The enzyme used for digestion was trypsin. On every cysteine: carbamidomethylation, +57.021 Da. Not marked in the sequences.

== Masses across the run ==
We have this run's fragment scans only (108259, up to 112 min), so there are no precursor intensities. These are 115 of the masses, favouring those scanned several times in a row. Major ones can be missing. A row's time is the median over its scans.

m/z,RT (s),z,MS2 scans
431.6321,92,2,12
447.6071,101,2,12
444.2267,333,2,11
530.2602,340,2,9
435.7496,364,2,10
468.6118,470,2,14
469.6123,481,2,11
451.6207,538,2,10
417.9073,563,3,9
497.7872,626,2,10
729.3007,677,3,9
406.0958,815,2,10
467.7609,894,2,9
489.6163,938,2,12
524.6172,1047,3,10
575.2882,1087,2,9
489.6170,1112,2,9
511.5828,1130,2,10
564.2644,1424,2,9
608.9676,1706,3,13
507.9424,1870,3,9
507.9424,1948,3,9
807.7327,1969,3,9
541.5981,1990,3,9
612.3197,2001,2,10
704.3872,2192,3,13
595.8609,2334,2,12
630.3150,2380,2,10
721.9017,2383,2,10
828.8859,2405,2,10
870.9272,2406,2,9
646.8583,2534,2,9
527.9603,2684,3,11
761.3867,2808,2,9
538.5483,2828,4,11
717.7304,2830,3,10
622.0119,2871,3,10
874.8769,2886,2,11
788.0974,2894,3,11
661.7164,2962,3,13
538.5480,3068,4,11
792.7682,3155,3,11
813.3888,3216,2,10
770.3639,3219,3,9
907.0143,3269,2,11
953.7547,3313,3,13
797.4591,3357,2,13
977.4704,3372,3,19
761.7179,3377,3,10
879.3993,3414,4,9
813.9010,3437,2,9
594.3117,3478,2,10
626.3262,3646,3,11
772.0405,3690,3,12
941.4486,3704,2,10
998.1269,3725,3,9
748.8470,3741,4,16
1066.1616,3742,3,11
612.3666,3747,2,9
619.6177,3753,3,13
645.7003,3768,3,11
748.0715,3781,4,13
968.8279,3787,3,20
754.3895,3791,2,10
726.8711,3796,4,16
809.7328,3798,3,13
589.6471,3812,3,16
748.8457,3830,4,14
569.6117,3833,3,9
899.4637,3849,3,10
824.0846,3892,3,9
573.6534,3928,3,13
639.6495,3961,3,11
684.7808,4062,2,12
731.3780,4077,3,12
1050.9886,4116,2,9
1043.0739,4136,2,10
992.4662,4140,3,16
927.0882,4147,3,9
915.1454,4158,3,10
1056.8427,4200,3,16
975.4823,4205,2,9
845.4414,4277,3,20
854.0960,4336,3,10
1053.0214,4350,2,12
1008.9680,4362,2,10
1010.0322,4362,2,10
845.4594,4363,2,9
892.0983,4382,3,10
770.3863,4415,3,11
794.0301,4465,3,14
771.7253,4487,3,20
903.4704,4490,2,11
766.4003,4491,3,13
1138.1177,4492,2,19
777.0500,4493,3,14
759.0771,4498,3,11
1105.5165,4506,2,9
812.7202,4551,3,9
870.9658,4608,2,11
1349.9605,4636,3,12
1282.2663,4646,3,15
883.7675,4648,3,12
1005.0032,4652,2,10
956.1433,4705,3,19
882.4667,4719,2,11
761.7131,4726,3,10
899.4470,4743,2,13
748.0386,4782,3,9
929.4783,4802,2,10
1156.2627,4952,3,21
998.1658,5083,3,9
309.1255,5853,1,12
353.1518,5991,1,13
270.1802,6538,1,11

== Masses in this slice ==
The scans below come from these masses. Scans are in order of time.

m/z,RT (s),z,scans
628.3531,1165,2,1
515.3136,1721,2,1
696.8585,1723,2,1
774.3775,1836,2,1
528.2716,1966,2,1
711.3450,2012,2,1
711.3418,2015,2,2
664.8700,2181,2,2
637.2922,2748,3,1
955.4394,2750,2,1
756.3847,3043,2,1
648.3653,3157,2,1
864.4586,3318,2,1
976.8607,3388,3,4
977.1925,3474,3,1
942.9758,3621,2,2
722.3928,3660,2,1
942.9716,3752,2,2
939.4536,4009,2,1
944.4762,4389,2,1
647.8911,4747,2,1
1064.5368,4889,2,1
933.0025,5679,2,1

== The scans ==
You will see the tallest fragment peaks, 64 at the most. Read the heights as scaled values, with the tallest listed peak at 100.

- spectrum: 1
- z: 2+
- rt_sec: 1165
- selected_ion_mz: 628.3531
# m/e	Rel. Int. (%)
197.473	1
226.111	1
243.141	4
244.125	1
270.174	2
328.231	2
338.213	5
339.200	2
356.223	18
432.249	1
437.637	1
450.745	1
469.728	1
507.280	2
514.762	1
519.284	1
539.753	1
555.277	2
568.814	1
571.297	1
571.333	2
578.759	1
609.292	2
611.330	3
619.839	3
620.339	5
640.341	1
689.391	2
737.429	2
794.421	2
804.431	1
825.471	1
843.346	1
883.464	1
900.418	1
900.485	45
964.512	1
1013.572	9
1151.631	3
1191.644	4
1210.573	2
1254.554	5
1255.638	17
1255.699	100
Top hit: NKLPNGISGLSR
Match probability: 99%
Fragment assignments:
y4: 432.249
y5: 519.284
y7: 689.391
y9: 900.485
y9++: 450.745
y10: 1013.572
y10++: 507.280
y11++: 571.333
b2: 243.141
b3: 356.223
b7: 737.429
y9-NH3: 883.464
b3-H2O: 338.213
b3-NH3: 339.200
a3: 328.231
prec-NH3++: 619.839
prec: 1255.699

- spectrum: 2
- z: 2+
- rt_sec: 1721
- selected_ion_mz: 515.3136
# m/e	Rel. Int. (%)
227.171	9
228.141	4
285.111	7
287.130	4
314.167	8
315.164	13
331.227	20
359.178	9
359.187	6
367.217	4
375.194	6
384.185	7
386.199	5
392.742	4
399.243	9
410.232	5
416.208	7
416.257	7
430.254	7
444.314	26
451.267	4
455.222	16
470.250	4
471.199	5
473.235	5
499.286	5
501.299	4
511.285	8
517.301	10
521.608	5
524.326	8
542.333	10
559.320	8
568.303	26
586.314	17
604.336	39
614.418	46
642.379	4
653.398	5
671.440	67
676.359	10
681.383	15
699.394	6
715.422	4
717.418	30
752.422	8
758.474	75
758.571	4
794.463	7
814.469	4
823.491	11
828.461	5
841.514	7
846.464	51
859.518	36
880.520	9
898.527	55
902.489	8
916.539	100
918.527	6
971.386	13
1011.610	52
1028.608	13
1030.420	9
Top hit: IGTSGVAIIAK
Match probability: 99%
Fragment assignments:
y3: 331.227
y4: 444.314
y6: 614.418
y7: 671.440
y8: 758.474
y9: 859.518
y10: 916.539
b4: 359.187
b5: 416.208
b7: 586.314
b8: 699.394
y9-H2O: 841.514
y10-H2O: 898.527
b7-H2O: 568.303
b8-H2O: 681.383
b9-H2O: 794.463
int(II): 227.171
int(SGVA): 315.164

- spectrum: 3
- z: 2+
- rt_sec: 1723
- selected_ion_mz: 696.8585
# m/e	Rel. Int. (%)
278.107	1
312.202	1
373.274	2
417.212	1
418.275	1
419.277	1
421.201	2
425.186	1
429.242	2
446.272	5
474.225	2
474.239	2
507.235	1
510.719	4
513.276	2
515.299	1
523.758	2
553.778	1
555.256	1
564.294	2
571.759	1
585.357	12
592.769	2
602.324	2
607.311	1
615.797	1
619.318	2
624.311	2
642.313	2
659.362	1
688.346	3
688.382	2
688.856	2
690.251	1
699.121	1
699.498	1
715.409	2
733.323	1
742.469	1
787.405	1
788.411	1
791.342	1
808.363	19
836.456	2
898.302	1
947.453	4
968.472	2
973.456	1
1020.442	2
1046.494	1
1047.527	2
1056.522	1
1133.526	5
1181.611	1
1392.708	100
Top hit: KAFVCSDPDLIK
Match probability: 99%
Fragment assignments:
y3: 373.274
y5: 585.357
y7: 787.405
y8: 947.453
y8++: 474.225
y9: 1046.494
y9++: 523.758
b4: 446.272
b7: 808.363
b9: 1020.442
b9++: 510.719
b10: 1133.526
y11-NH3++: 624.311
b4-NH3: 429.242
b7-NH3: 791.342
a4: 418.275
prec-NH3++: 688.346
prec: 1392.708
y7 M+1: 788.411

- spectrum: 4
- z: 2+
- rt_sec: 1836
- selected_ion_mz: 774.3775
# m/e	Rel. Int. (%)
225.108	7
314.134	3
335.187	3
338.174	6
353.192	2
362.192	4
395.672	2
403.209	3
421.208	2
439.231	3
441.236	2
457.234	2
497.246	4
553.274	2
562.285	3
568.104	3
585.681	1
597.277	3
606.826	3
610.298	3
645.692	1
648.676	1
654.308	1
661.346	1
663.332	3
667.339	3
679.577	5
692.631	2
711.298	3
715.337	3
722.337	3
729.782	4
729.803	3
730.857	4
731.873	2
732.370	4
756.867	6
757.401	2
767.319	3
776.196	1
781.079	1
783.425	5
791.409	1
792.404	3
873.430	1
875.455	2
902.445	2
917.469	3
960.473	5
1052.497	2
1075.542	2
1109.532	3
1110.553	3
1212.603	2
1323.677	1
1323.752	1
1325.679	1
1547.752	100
Top hit: SHITGGGFYENIPR
Match probability: 80%
Next best: none of these (confidence 20%)
Fragment assignments:
y6: 791.409
y9: 1052.497
y10: 1109.532
y12: 1323.677
y13++: 730.857
b4: 439.231
b6: 553.274
b7: 610.298
y11-NH3++: 597.277

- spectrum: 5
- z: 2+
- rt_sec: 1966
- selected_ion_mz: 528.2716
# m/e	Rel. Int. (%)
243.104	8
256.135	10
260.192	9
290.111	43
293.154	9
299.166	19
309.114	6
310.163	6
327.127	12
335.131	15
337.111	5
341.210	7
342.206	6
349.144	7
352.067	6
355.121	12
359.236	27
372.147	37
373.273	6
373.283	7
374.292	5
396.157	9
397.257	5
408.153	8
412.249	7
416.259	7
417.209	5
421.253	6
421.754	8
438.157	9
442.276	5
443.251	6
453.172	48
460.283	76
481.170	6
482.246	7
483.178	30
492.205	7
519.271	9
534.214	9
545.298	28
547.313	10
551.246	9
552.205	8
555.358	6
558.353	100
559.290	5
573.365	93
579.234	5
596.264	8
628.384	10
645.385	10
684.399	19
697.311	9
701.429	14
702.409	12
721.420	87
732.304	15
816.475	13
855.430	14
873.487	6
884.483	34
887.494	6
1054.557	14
Top hit: [Gln->pyro-Glu]-QENQLTAIR
Match probability: 98%
Fragment assignments:
y3: 359.236
y4: 460.283
y5: 573.365
y6: 701.429
b3: 355.121
b4: 483.178
b5: 596.264
b6: 697.311
y3-NH3: 342.206
y4-H2O: 442.276
y5-H2O: 555.358
y6-NH3: 684.399
b3-H2O: 337.111
b5-NH3: 579.234
a3: 327.127
prec-H2O++: 519.271
int(ENQ): 372.147

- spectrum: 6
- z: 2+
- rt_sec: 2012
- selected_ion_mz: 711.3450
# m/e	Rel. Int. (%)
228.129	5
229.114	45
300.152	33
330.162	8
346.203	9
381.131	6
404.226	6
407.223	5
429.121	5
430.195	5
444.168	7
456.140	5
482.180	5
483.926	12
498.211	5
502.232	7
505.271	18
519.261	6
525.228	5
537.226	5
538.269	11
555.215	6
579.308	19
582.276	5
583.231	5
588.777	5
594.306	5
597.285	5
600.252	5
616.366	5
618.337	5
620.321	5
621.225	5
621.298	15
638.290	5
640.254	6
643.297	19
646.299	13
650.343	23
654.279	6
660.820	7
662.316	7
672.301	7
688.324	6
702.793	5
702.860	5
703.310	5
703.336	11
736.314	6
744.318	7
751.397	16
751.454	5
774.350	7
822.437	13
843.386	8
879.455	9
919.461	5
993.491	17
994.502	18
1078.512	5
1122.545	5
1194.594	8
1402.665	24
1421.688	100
Top hit: VEAENGATAGKFDL
Match probability: 99%
Fragment assignments:
y5: 579.308
y6: 650.343
y7: 751.397
y8: 822.437
y9: 879.455
y10: 993.491
y11: 1122.545
y12++: 597.285
b2: 229.114
b3: 300.152
b6: 600.252
b9: 843.386
y4-NH3: 505.271
y12-NH3++: 588.777
b5-H2O: 525.228
b6-NH3: 583.231
b7-NH3: 654.279
int(AGKF): 404.226
int(EAEN): 444.168
y10 M+1: 994.502

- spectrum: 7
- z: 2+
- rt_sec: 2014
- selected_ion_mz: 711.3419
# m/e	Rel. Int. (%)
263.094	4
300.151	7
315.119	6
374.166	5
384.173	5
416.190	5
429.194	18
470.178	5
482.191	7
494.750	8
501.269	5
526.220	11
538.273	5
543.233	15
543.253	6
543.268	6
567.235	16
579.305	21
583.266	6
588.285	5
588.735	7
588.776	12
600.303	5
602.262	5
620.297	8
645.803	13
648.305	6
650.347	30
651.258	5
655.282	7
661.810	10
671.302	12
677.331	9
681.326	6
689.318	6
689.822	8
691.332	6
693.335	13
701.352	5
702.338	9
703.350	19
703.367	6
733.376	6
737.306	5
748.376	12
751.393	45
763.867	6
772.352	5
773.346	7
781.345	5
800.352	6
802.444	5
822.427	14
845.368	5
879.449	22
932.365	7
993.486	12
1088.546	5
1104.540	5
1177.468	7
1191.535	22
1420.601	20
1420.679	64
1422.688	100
Same precursor as scan 6 and at about the same time. Shared peaks include that scan's b3, y5, y6, y7, y8, y9 and y10.
Top hit: VEAENGATAGKFDL
Match probability: 99%
Fragment assignments:
y5: 579.305
y6: 650.347
y7: 751.393
y8: 822.427
y9: 879.449
y10: 993.486
y13++: 661.810
b3: 300.151
b4: 429.194
b5: 543.233
b7: 671.302
b8: 772.352
b12++: 588.285
b13++: 645.803
y7-H2O: 733.376
y11-H2O: 1104.540
y12-NH3++: 588.776
b5-NH3: 526.220
prec-H2O++: 702.338

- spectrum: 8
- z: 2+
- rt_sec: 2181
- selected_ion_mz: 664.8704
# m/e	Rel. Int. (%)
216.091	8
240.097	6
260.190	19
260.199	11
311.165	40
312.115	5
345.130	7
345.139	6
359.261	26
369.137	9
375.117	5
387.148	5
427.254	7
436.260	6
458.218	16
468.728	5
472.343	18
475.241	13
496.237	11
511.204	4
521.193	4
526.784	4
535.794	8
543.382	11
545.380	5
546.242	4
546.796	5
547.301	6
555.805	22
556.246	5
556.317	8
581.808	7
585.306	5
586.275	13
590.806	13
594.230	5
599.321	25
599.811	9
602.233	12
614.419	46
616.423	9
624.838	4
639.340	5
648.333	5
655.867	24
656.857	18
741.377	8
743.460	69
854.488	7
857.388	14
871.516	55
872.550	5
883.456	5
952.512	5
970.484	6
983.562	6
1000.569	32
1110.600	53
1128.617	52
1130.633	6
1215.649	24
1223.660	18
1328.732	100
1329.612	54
Top hit: LSQEQEAALVLK
Match probability: 99%
Fragment assignments:
y2: 260.199
y3: 359.261
y4: 472.343
y5: 543.382
y6: 614.419
y7: 743.460
y8: 871.516
y8++: 436.260
y9: 1000.569
y10: 1128.617
y11: 1215.649
b4: 458.218
b5: 586.275
b8: 857.388
b9: 970.484
y8-NH3: 854.488
y8-H2O++: 427.254
y10-H2O: 1110.600
y10-H2O++: 555.805
y11-H2O++: 599.321
y11-NH3++: 599.811
b3-H2O: 311.165
prec-H2O++: 655.867
prec: 1328.732
int(SQE): 345.139
int(EQE-H2O): 369.137
int(EQE): 387.148

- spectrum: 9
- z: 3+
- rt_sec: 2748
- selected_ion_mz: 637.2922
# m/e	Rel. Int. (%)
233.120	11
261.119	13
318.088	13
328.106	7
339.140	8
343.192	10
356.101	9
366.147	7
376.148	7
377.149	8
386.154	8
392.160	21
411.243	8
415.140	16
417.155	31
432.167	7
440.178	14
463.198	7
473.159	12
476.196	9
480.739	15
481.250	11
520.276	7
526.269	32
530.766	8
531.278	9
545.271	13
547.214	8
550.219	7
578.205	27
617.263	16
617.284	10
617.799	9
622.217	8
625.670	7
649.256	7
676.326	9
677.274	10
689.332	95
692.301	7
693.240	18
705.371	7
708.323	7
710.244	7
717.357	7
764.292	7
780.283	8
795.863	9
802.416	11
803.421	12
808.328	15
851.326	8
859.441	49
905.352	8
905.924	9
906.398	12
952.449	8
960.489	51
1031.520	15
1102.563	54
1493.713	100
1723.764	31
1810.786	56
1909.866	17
Top hit: VSDDPYMAATGIYDVHR
Match probability: 99%
Fragment assignments:
y3: 411.243
y4: 526.269
y5: 689.332
y6: 802.416
y7: 859.441
y8: 960.489
y8++: 480.739
y9: 1031.520
y10: 1102.563
y13: 1493.713
y15: 1723.764
y16: 1810.786
b4: 417.155
b6: 677.274
y14-H2O++: 795.863
prec: 1909.866
int(YMA): 366.147
int(DPY): 376.148
int(PYM): 392.160
int(PYMA): 463.198

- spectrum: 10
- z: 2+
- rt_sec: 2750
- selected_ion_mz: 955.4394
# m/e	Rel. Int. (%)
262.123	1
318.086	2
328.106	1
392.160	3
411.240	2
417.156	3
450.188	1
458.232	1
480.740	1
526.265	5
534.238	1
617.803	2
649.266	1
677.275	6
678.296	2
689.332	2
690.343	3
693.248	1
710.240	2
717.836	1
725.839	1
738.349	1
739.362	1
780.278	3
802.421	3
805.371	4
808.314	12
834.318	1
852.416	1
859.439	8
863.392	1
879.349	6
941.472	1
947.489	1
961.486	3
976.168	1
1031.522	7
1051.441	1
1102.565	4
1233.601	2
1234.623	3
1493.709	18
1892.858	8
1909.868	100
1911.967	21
Same neutral mass as scan 9, in a different charge state and at about the same time. The peaks in common include that scan's y4, y5, y6, y7, y8++, y9, y10 and y13.
Top hit: VSDDPYMAATGIYDVHR
Match probability: 99%
Fragment assignments:
y3: 411.240
y4: 526.265
y5: 689.332
y6: 802.421
y7: 859.439
y8++: 480.740
y9: 1031.522
y10: 1102.565
y11: 1233.601
y13: 1493.709
b4: 417.156
b6: 677.275
b7: 808.314
b8: 879.349
b10: 1051.441
y13-H2O++: 738.349
prec: 1909.868
int(PYM): 392.160
int(PYMAA): 534.238

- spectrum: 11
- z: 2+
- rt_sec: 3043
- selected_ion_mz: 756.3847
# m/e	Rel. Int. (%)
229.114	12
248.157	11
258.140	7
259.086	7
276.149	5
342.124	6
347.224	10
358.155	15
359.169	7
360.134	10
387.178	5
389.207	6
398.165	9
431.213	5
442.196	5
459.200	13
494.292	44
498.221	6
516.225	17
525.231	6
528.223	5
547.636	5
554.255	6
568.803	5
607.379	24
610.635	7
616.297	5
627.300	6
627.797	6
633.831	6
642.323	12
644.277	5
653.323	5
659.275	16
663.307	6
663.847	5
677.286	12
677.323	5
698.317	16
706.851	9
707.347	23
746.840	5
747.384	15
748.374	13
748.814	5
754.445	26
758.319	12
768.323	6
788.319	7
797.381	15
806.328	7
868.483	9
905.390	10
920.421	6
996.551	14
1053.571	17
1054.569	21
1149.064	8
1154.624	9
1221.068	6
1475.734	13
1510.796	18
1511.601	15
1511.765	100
Top hit: VEETGGANFIFVTK
Match probability: 99%
Fragment assignments:
y2: 248.157
y3: 347.224
y4: 494.292
y5: 607.379
y6: 754.445
y7: 868.483
y9: 996.551
y10: 1053.571
y11: 1154.624
y12++: 642.323
y13++: 706.851
b2: 229.114
b3: 358.155
b4: 459.200
b5: 516.225
b7: 644.277
b8: 758.319
b9: 905.390
y11-H2O++: 568.803
y12-NH3++: 633.831
b5-H2O: 498.221
prec-H2O++: 747.384
prec: 1511.765
int(EET-H2O): 342.124
int(EET): 360.134
y10 M+1: 1054.569

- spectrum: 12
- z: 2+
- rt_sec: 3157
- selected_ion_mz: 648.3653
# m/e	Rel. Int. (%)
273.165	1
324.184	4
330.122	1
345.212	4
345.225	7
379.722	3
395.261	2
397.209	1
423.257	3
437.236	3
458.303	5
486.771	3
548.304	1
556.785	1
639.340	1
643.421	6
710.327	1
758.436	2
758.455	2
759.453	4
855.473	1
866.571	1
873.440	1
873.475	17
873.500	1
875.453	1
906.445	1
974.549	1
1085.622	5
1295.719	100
Top hit: [Gln->pyro-Glu]-QVLVDDGKLGLR
Match probability: 99%
Fragment assignments:
y3: 345.225
y4: 458.303
y6: 643.421
y7: 758.455
y7++: 379.722
y8: 873.475
y8++: 437.236
y9++: 486.771
y10: 1085.622
b3: 324.184
b4: 423.257
b7: 710.327
y8-H2O: 855.473
a4: 395.261
prec: 1295.719

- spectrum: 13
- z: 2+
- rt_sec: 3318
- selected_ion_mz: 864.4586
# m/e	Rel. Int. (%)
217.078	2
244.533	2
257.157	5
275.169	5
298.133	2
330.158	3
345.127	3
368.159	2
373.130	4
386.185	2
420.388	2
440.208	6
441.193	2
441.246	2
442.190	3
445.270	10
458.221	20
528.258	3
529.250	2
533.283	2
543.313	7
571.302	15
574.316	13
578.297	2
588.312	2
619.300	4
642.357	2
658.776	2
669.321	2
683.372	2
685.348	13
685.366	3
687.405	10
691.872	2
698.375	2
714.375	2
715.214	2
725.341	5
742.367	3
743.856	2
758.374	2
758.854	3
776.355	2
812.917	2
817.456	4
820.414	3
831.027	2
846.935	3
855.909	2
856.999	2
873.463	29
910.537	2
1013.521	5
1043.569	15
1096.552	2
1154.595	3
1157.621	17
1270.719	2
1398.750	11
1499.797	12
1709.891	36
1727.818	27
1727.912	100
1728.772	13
Top hit: IDTQINGLGEIEGIQK
Match probability: 99%
Fragment assignments:
y2: 275.169
y4: 445.270
y5: 574.316
y6: 687.405
y8: 873.463
y10: 1043.569
y13: 1398.750
y14: 1499.797
b4: 458.221
b5: 571.302
b6: 685.348
b7: 742.367
b11: 1154.595
y2-H2O: 257.157
b4-H2O: 440.208
b4-NH3: 441.193
b7-NH3: 725.341
a5: 543.313
a7: 714.375
prec: 1727.912

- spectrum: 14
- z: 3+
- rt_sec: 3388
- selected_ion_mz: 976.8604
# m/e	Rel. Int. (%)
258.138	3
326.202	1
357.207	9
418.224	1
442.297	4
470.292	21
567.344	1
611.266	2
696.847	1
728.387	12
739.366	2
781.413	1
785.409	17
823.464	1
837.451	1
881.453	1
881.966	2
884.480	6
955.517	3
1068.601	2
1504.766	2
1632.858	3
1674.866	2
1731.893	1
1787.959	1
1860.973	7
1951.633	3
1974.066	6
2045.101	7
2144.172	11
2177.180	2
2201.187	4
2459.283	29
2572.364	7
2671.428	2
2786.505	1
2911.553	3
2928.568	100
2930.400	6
Top hit: SGIVLPGQAQEKPQQAEVIAVGPGGVVDGK
Match probability: 99%
Fragment assignments:
y4: 418.224
y8: 728.387
y9: 785.409
y10: 884.480
y11: 955.517
y12: 1068.601
y22: 2177.180
y25: 2459.283
y26: 2572.364
y27: 2671.428
b4: 357.207
b5: 470.292
b6: 567.344
b9: 823.464
b15++: 781.413
b16: 1632.858
b17++: 881.453
b18: 1860.973
b19: 1974.066
b20: 2045.101
b21: 2144.172
b22: 2201.187
a5: 442.297
prec: 2928.568

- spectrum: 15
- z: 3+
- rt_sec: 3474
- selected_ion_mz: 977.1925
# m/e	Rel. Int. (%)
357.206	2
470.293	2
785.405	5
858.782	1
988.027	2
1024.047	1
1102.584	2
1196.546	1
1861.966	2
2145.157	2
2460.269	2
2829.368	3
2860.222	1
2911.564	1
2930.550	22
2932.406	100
Top hit: SGIVLPGQAQEKPQQ[Deamidated]AEVIAVGPGGVVDGK
Match probability: 15%
Next best: SGIVLPGQAQEKPQ[Deamidated]QAEVIAVGPGGVVDGK (confidence 15%); SGIVLPGQAQ[Deamidated]EKPQQAEVIAVGPGGVVDGK (confidence 15%); SGIVLPGQ[Deamidated]AQEKPQQAEVIAVGPGGVVDGK (confidence 15%); none of these (confidence 40%)
The peaks do not settle the modification site.
Fragment assignments (first sequence):
y9: 785.405
y25: 2460.269
b5: 470.293
b18: 1861.966
b19++: 988.027
b21: 2145.157

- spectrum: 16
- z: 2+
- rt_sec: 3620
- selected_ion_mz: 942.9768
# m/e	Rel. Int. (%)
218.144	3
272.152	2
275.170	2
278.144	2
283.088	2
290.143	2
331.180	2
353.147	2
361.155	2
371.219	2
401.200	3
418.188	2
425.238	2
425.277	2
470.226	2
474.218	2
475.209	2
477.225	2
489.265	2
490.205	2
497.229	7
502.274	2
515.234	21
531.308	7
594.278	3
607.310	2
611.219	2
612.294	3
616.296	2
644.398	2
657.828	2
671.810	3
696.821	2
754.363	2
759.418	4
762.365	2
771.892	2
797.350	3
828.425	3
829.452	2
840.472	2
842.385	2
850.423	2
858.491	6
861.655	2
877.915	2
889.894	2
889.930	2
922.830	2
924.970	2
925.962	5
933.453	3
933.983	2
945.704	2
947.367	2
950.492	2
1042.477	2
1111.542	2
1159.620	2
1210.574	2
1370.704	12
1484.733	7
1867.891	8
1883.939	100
Top hit: ETLGNPNSDVVDIEAIAK
Match probability: 45%
Next best: ETLGNPNSDVVDIEALAK (confidence 45%)
I/L variants: identical fragment masses.
Fragment assignments (first sequence):
y5: 531.308
y6: 644.398
y7: 759.418
y8: 858.491
y11: 1159.620
y13: 1370.704
y14: 1484.733
b4: 401.200
b6: 612.294
y8-H2O: 840.472
b5-H2O: 497.229
b6-H2O: 594.278

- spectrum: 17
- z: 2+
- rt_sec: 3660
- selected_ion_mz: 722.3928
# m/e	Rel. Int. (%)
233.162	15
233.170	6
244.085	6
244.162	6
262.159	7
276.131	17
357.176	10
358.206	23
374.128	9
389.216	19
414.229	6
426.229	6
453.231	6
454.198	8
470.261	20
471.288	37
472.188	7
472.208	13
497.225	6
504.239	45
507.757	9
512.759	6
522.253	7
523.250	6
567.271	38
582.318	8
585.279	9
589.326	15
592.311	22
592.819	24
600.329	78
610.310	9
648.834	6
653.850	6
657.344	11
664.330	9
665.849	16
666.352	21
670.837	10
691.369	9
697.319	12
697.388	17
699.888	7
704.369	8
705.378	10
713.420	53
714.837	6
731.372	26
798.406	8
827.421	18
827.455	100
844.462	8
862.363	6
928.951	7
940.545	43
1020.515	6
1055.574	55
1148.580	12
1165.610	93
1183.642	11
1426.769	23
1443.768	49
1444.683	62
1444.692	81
Top hit: LFQDLNIEINPK
Match probability: 99%
Fragment assignments:
y2: 244.162
y3: 358.206
y4: 471.288
y5: 600.329
y6: 713.420
y7: 827.455
y7++: 414.229
y8: 940.545
y9: 1055.574
y10: 1183.642
y10++: 592.311
y11++: 665.849
b3: 389.216
b4: 504.239
b6: 731.372
b7: 844.462
y5-H2O: 582.318
y10-H2O: 1165.610
y11-NH3++: 657.344
b7-NH3: 827.421
a2: 233.162
prec: 1443.768
int(FQ): 276.131
int(QDL): 357.176
int(LNIE): 470.261
y11++ M+1: 666.352

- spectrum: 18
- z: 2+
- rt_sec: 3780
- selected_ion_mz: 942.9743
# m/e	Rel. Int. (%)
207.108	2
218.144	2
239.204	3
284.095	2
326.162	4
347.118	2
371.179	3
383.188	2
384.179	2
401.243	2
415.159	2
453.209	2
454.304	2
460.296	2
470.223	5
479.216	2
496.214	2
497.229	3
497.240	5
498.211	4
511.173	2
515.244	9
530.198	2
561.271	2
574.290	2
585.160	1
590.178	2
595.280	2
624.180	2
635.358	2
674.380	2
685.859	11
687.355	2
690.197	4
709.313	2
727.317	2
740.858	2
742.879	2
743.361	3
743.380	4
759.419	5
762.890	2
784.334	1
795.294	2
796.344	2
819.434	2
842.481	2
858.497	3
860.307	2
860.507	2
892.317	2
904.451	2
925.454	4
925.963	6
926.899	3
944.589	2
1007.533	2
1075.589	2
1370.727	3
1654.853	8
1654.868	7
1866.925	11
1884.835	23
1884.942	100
Top hit: ETLGNPNSDVVDIEAIAK
Match probability: 45%
Next best: ETLGNPNSDVVDIEALAK (confidence 45%)
I/L variants: identical fragment masses.
Fragment assignments (first sequence):
y7: 759.419
y8: 858.497
y13: 1370.727
y13++: 685.859
y14++: 742.879
y16: 1654.868
b5: 515.244
y15-NH3++: 762.890
y16-NH3++: 819.434
b4-H2O: 383.188
b5-H2O: 497.240
b5-NH3: 498.211
b6-NH3: 595.280
b7-NH3: 709.313
b8-NH3: 796.344
prec: 1884.942

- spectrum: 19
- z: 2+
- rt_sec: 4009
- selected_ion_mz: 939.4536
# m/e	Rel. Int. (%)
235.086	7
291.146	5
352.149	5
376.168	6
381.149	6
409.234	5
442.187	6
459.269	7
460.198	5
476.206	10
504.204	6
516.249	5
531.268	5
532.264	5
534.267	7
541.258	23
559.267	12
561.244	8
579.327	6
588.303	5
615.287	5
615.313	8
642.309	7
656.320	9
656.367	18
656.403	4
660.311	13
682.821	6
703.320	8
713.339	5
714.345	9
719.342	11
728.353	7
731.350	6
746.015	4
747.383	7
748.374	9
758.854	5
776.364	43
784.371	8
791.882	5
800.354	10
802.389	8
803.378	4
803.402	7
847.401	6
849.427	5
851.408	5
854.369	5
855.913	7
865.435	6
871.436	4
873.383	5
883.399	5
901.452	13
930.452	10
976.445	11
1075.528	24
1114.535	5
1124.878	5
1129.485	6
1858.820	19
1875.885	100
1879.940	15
Top hit: GSVTDVTAAVEAGMEVANR with an M+1 precursor
Match probability: 99%
Fragment assignments:
y4: 459.269
y5: 588.303
y6: 719.342
y7: 776.364
y8: 847.401
y9: 976.445
y10: 1075.528
b5: 460.198
b6: 559.267
b7: 660.311
b8: 731.350
b9: 802.389
b10: 901.452
b5-H2O: 442.187
b6-H2O: 541.258
b7-H2O: 642.309
b8-H2O: 713.339
b9-H2O: 784.371
a6: 531.268
b8-H2O M+1: 714.345

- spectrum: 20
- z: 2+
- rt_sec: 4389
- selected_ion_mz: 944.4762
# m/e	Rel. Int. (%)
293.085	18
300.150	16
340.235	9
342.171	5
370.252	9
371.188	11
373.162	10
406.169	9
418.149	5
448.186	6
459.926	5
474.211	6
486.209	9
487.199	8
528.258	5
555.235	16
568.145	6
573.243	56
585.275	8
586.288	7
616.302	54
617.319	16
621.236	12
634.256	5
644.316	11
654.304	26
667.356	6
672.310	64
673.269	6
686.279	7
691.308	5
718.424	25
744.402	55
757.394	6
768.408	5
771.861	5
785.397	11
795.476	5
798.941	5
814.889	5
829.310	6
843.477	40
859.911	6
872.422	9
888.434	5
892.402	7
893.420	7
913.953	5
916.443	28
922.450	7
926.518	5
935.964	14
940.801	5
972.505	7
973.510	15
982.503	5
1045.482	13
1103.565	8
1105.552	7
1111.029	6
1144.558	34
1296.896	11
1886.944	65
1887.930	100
Top hit: VAEASDVLMEVKPLINC
Match probability: 99%
Fragment assignments:
y2: 293.085
y3: 406.169
y5: 616.302
y6: 744.402
y7: 843.477
y8: 972.505
y9: 1103.565
b3: 300.150
b4: 371.188
b6: 573.243
b7: 672.310
b8: 785.397
b9: 916.443
b10: 1045.482
b11: 1144.558
b6-H2O: 555.235
b7-H2O: 654.304
a7: 644.316
a9: 888.434
prec-NH3++: 935.964
prec: 1887.930

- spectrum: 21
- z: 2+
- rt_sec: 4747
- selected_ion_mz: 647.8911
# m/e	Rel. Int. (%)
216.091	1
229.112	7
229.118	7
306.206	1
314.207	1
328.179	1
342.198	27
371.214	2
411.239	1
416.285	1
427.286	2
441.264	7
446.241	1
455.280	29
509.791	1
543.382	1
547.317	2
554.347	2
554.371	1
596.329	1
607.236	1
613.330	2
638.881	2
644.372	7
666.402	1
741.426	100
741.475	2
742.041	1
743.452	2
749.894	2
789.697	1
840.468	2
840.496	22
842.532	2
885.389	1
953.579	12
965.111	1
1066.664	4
Top hit: DIILVPPMIGVK
Match probability: 99%
Fragment assignments:
y4: 416.285
y5: 547.317
y6: 644.372
y7: 741.426
y7++: 371.214
y8: 840.496
y9: 953.579
y10: 1066.664
b2: 229.118
b3: 342.198
b4: 455.280
b5: 554.347
a3: 314.207
a4: 427.286
prec-H2O++: 638.881

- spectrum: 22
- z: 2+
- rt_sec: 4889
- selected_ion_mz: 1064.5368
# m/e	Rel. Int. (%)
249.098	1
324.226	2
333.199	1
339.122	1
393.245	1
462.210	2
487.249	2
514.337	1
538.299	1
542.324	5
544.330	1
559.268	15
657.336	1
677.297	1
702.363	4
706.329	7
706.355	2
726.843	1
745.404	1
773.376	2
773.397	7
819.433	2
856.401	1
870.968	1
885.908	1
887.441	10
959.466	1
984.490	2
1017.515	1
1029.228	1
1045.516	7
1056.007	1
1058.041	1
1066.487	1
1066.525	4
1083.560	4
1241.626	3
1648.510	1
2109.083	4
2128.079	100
Top hit: PIIFACANPVPEIFPDEAK
Match probability: 99%
Fragment assignments:
y4: 462.210
y5: 559.268
y6: 706.329
y7: 819.433
y9: 1045.516
y11: 1241.626
y17++: 959.466
b3: 324.226
b5: 542.324
b6: 702.363
b7: 773.397
b8: 887.441
b9: 984.490
b10: 1083.560
b10-NH3: 1066.525
a5: 514.337
a7: 745.404
prec-NH3++: 1056.007
int(PEIF): 487.249

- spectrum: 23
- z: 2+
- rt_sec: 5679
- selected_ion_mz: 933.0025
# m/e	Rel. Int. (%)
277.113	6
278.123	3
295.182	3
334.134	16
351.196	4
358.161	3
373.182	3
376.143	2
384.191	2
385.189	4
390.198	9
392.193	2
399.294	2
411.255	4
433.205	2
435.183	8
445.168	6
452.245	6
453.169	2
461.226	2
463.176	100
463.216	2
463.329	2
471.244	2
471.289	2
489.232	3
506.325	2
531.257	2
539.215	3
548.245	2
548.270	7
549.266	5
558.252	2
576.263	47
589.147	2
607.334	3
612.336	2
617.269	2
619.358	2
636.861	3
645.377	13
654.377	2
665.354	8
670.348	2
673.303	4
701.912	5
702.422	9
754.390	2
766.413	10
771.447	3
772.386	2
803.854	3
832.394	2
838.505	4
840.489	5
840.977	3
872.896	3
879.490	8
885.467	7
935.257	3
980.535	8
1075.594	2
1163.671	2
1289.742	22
Top hit: DAFEIPVLTLTNVTGFK
Match probability: 99%
Fragment assignments:
y3: 351.196
y4: 452.245
y6: 665.354
y7: 766.413
y8: 879.490
y9: 980.535
y12: 1289.742
y12++: 645.377
y13++: 701.912
b3: 334.134
b4: 463.176
b5: 576.263
b6: 673.303
b7: 772.386
b8: 885.467
y10-H2O: 1075.594
y12-NH3++: 636.861
b4-H2O: 445.168
b5-H2O: 558.252
b7-H2O: 754.390
a4: 435.183
a5: 548.270
int(FEI): 390.198
int(PVLT): 411.255

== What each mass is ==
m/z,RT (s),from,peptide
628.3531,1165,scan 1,NKLPNGISGLSR
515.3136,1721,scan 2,IGTSGVAIIAK
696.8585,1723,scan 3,KAFVCSDPDLIK
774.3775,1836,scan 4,SHITGGGFYENIPR (uncertain)
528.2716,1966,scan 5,[Gln->pyro-Glu]-QENQLTAIR
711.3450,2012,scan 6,VEAENGATAGKFDL
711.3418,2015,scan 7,VEAENGATAGKFDL
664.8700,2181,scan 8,LSQEQEAALVLK
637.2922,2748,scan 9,VSDDPYMAATGIYDVHR
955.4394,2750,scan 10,VSDDPYMAATGIYDVHR
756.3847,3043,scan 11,VEETGGANFIFVTK
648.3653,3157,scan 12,[Gln->pyro-Glu]-QVLVDDGKLGLR
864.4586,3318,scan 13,IDTQINGLGEIEGIQK
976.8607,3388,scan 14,SGIVLPGQAQEKPQQAEVIAVGPGGVVDGK
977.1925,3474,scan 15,SGIVLPGQAQEKPQQ[Deamidated]AEVIAVGPGGVVDGK (only a guess)
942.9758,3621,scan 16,ETLGNPNSDVVDIEAIAK (I or L uncertain)
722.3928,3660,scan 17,LFQDLNIEINPK
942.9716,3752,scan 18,ETLGNPNSDVVDIEAIAK (I or L uncertain)
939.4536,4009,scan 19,GSVTDVTAAVEAGMEVANR with an M+1 precursor
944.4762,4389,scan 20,VAEASDVLMEVKPLINC
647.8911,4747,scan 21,DIILVPPMIGVK
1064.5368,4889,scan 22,PIIFACANPVPEIFPDEAK
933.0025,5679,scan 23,DAFEIPVLTLTNVTGFK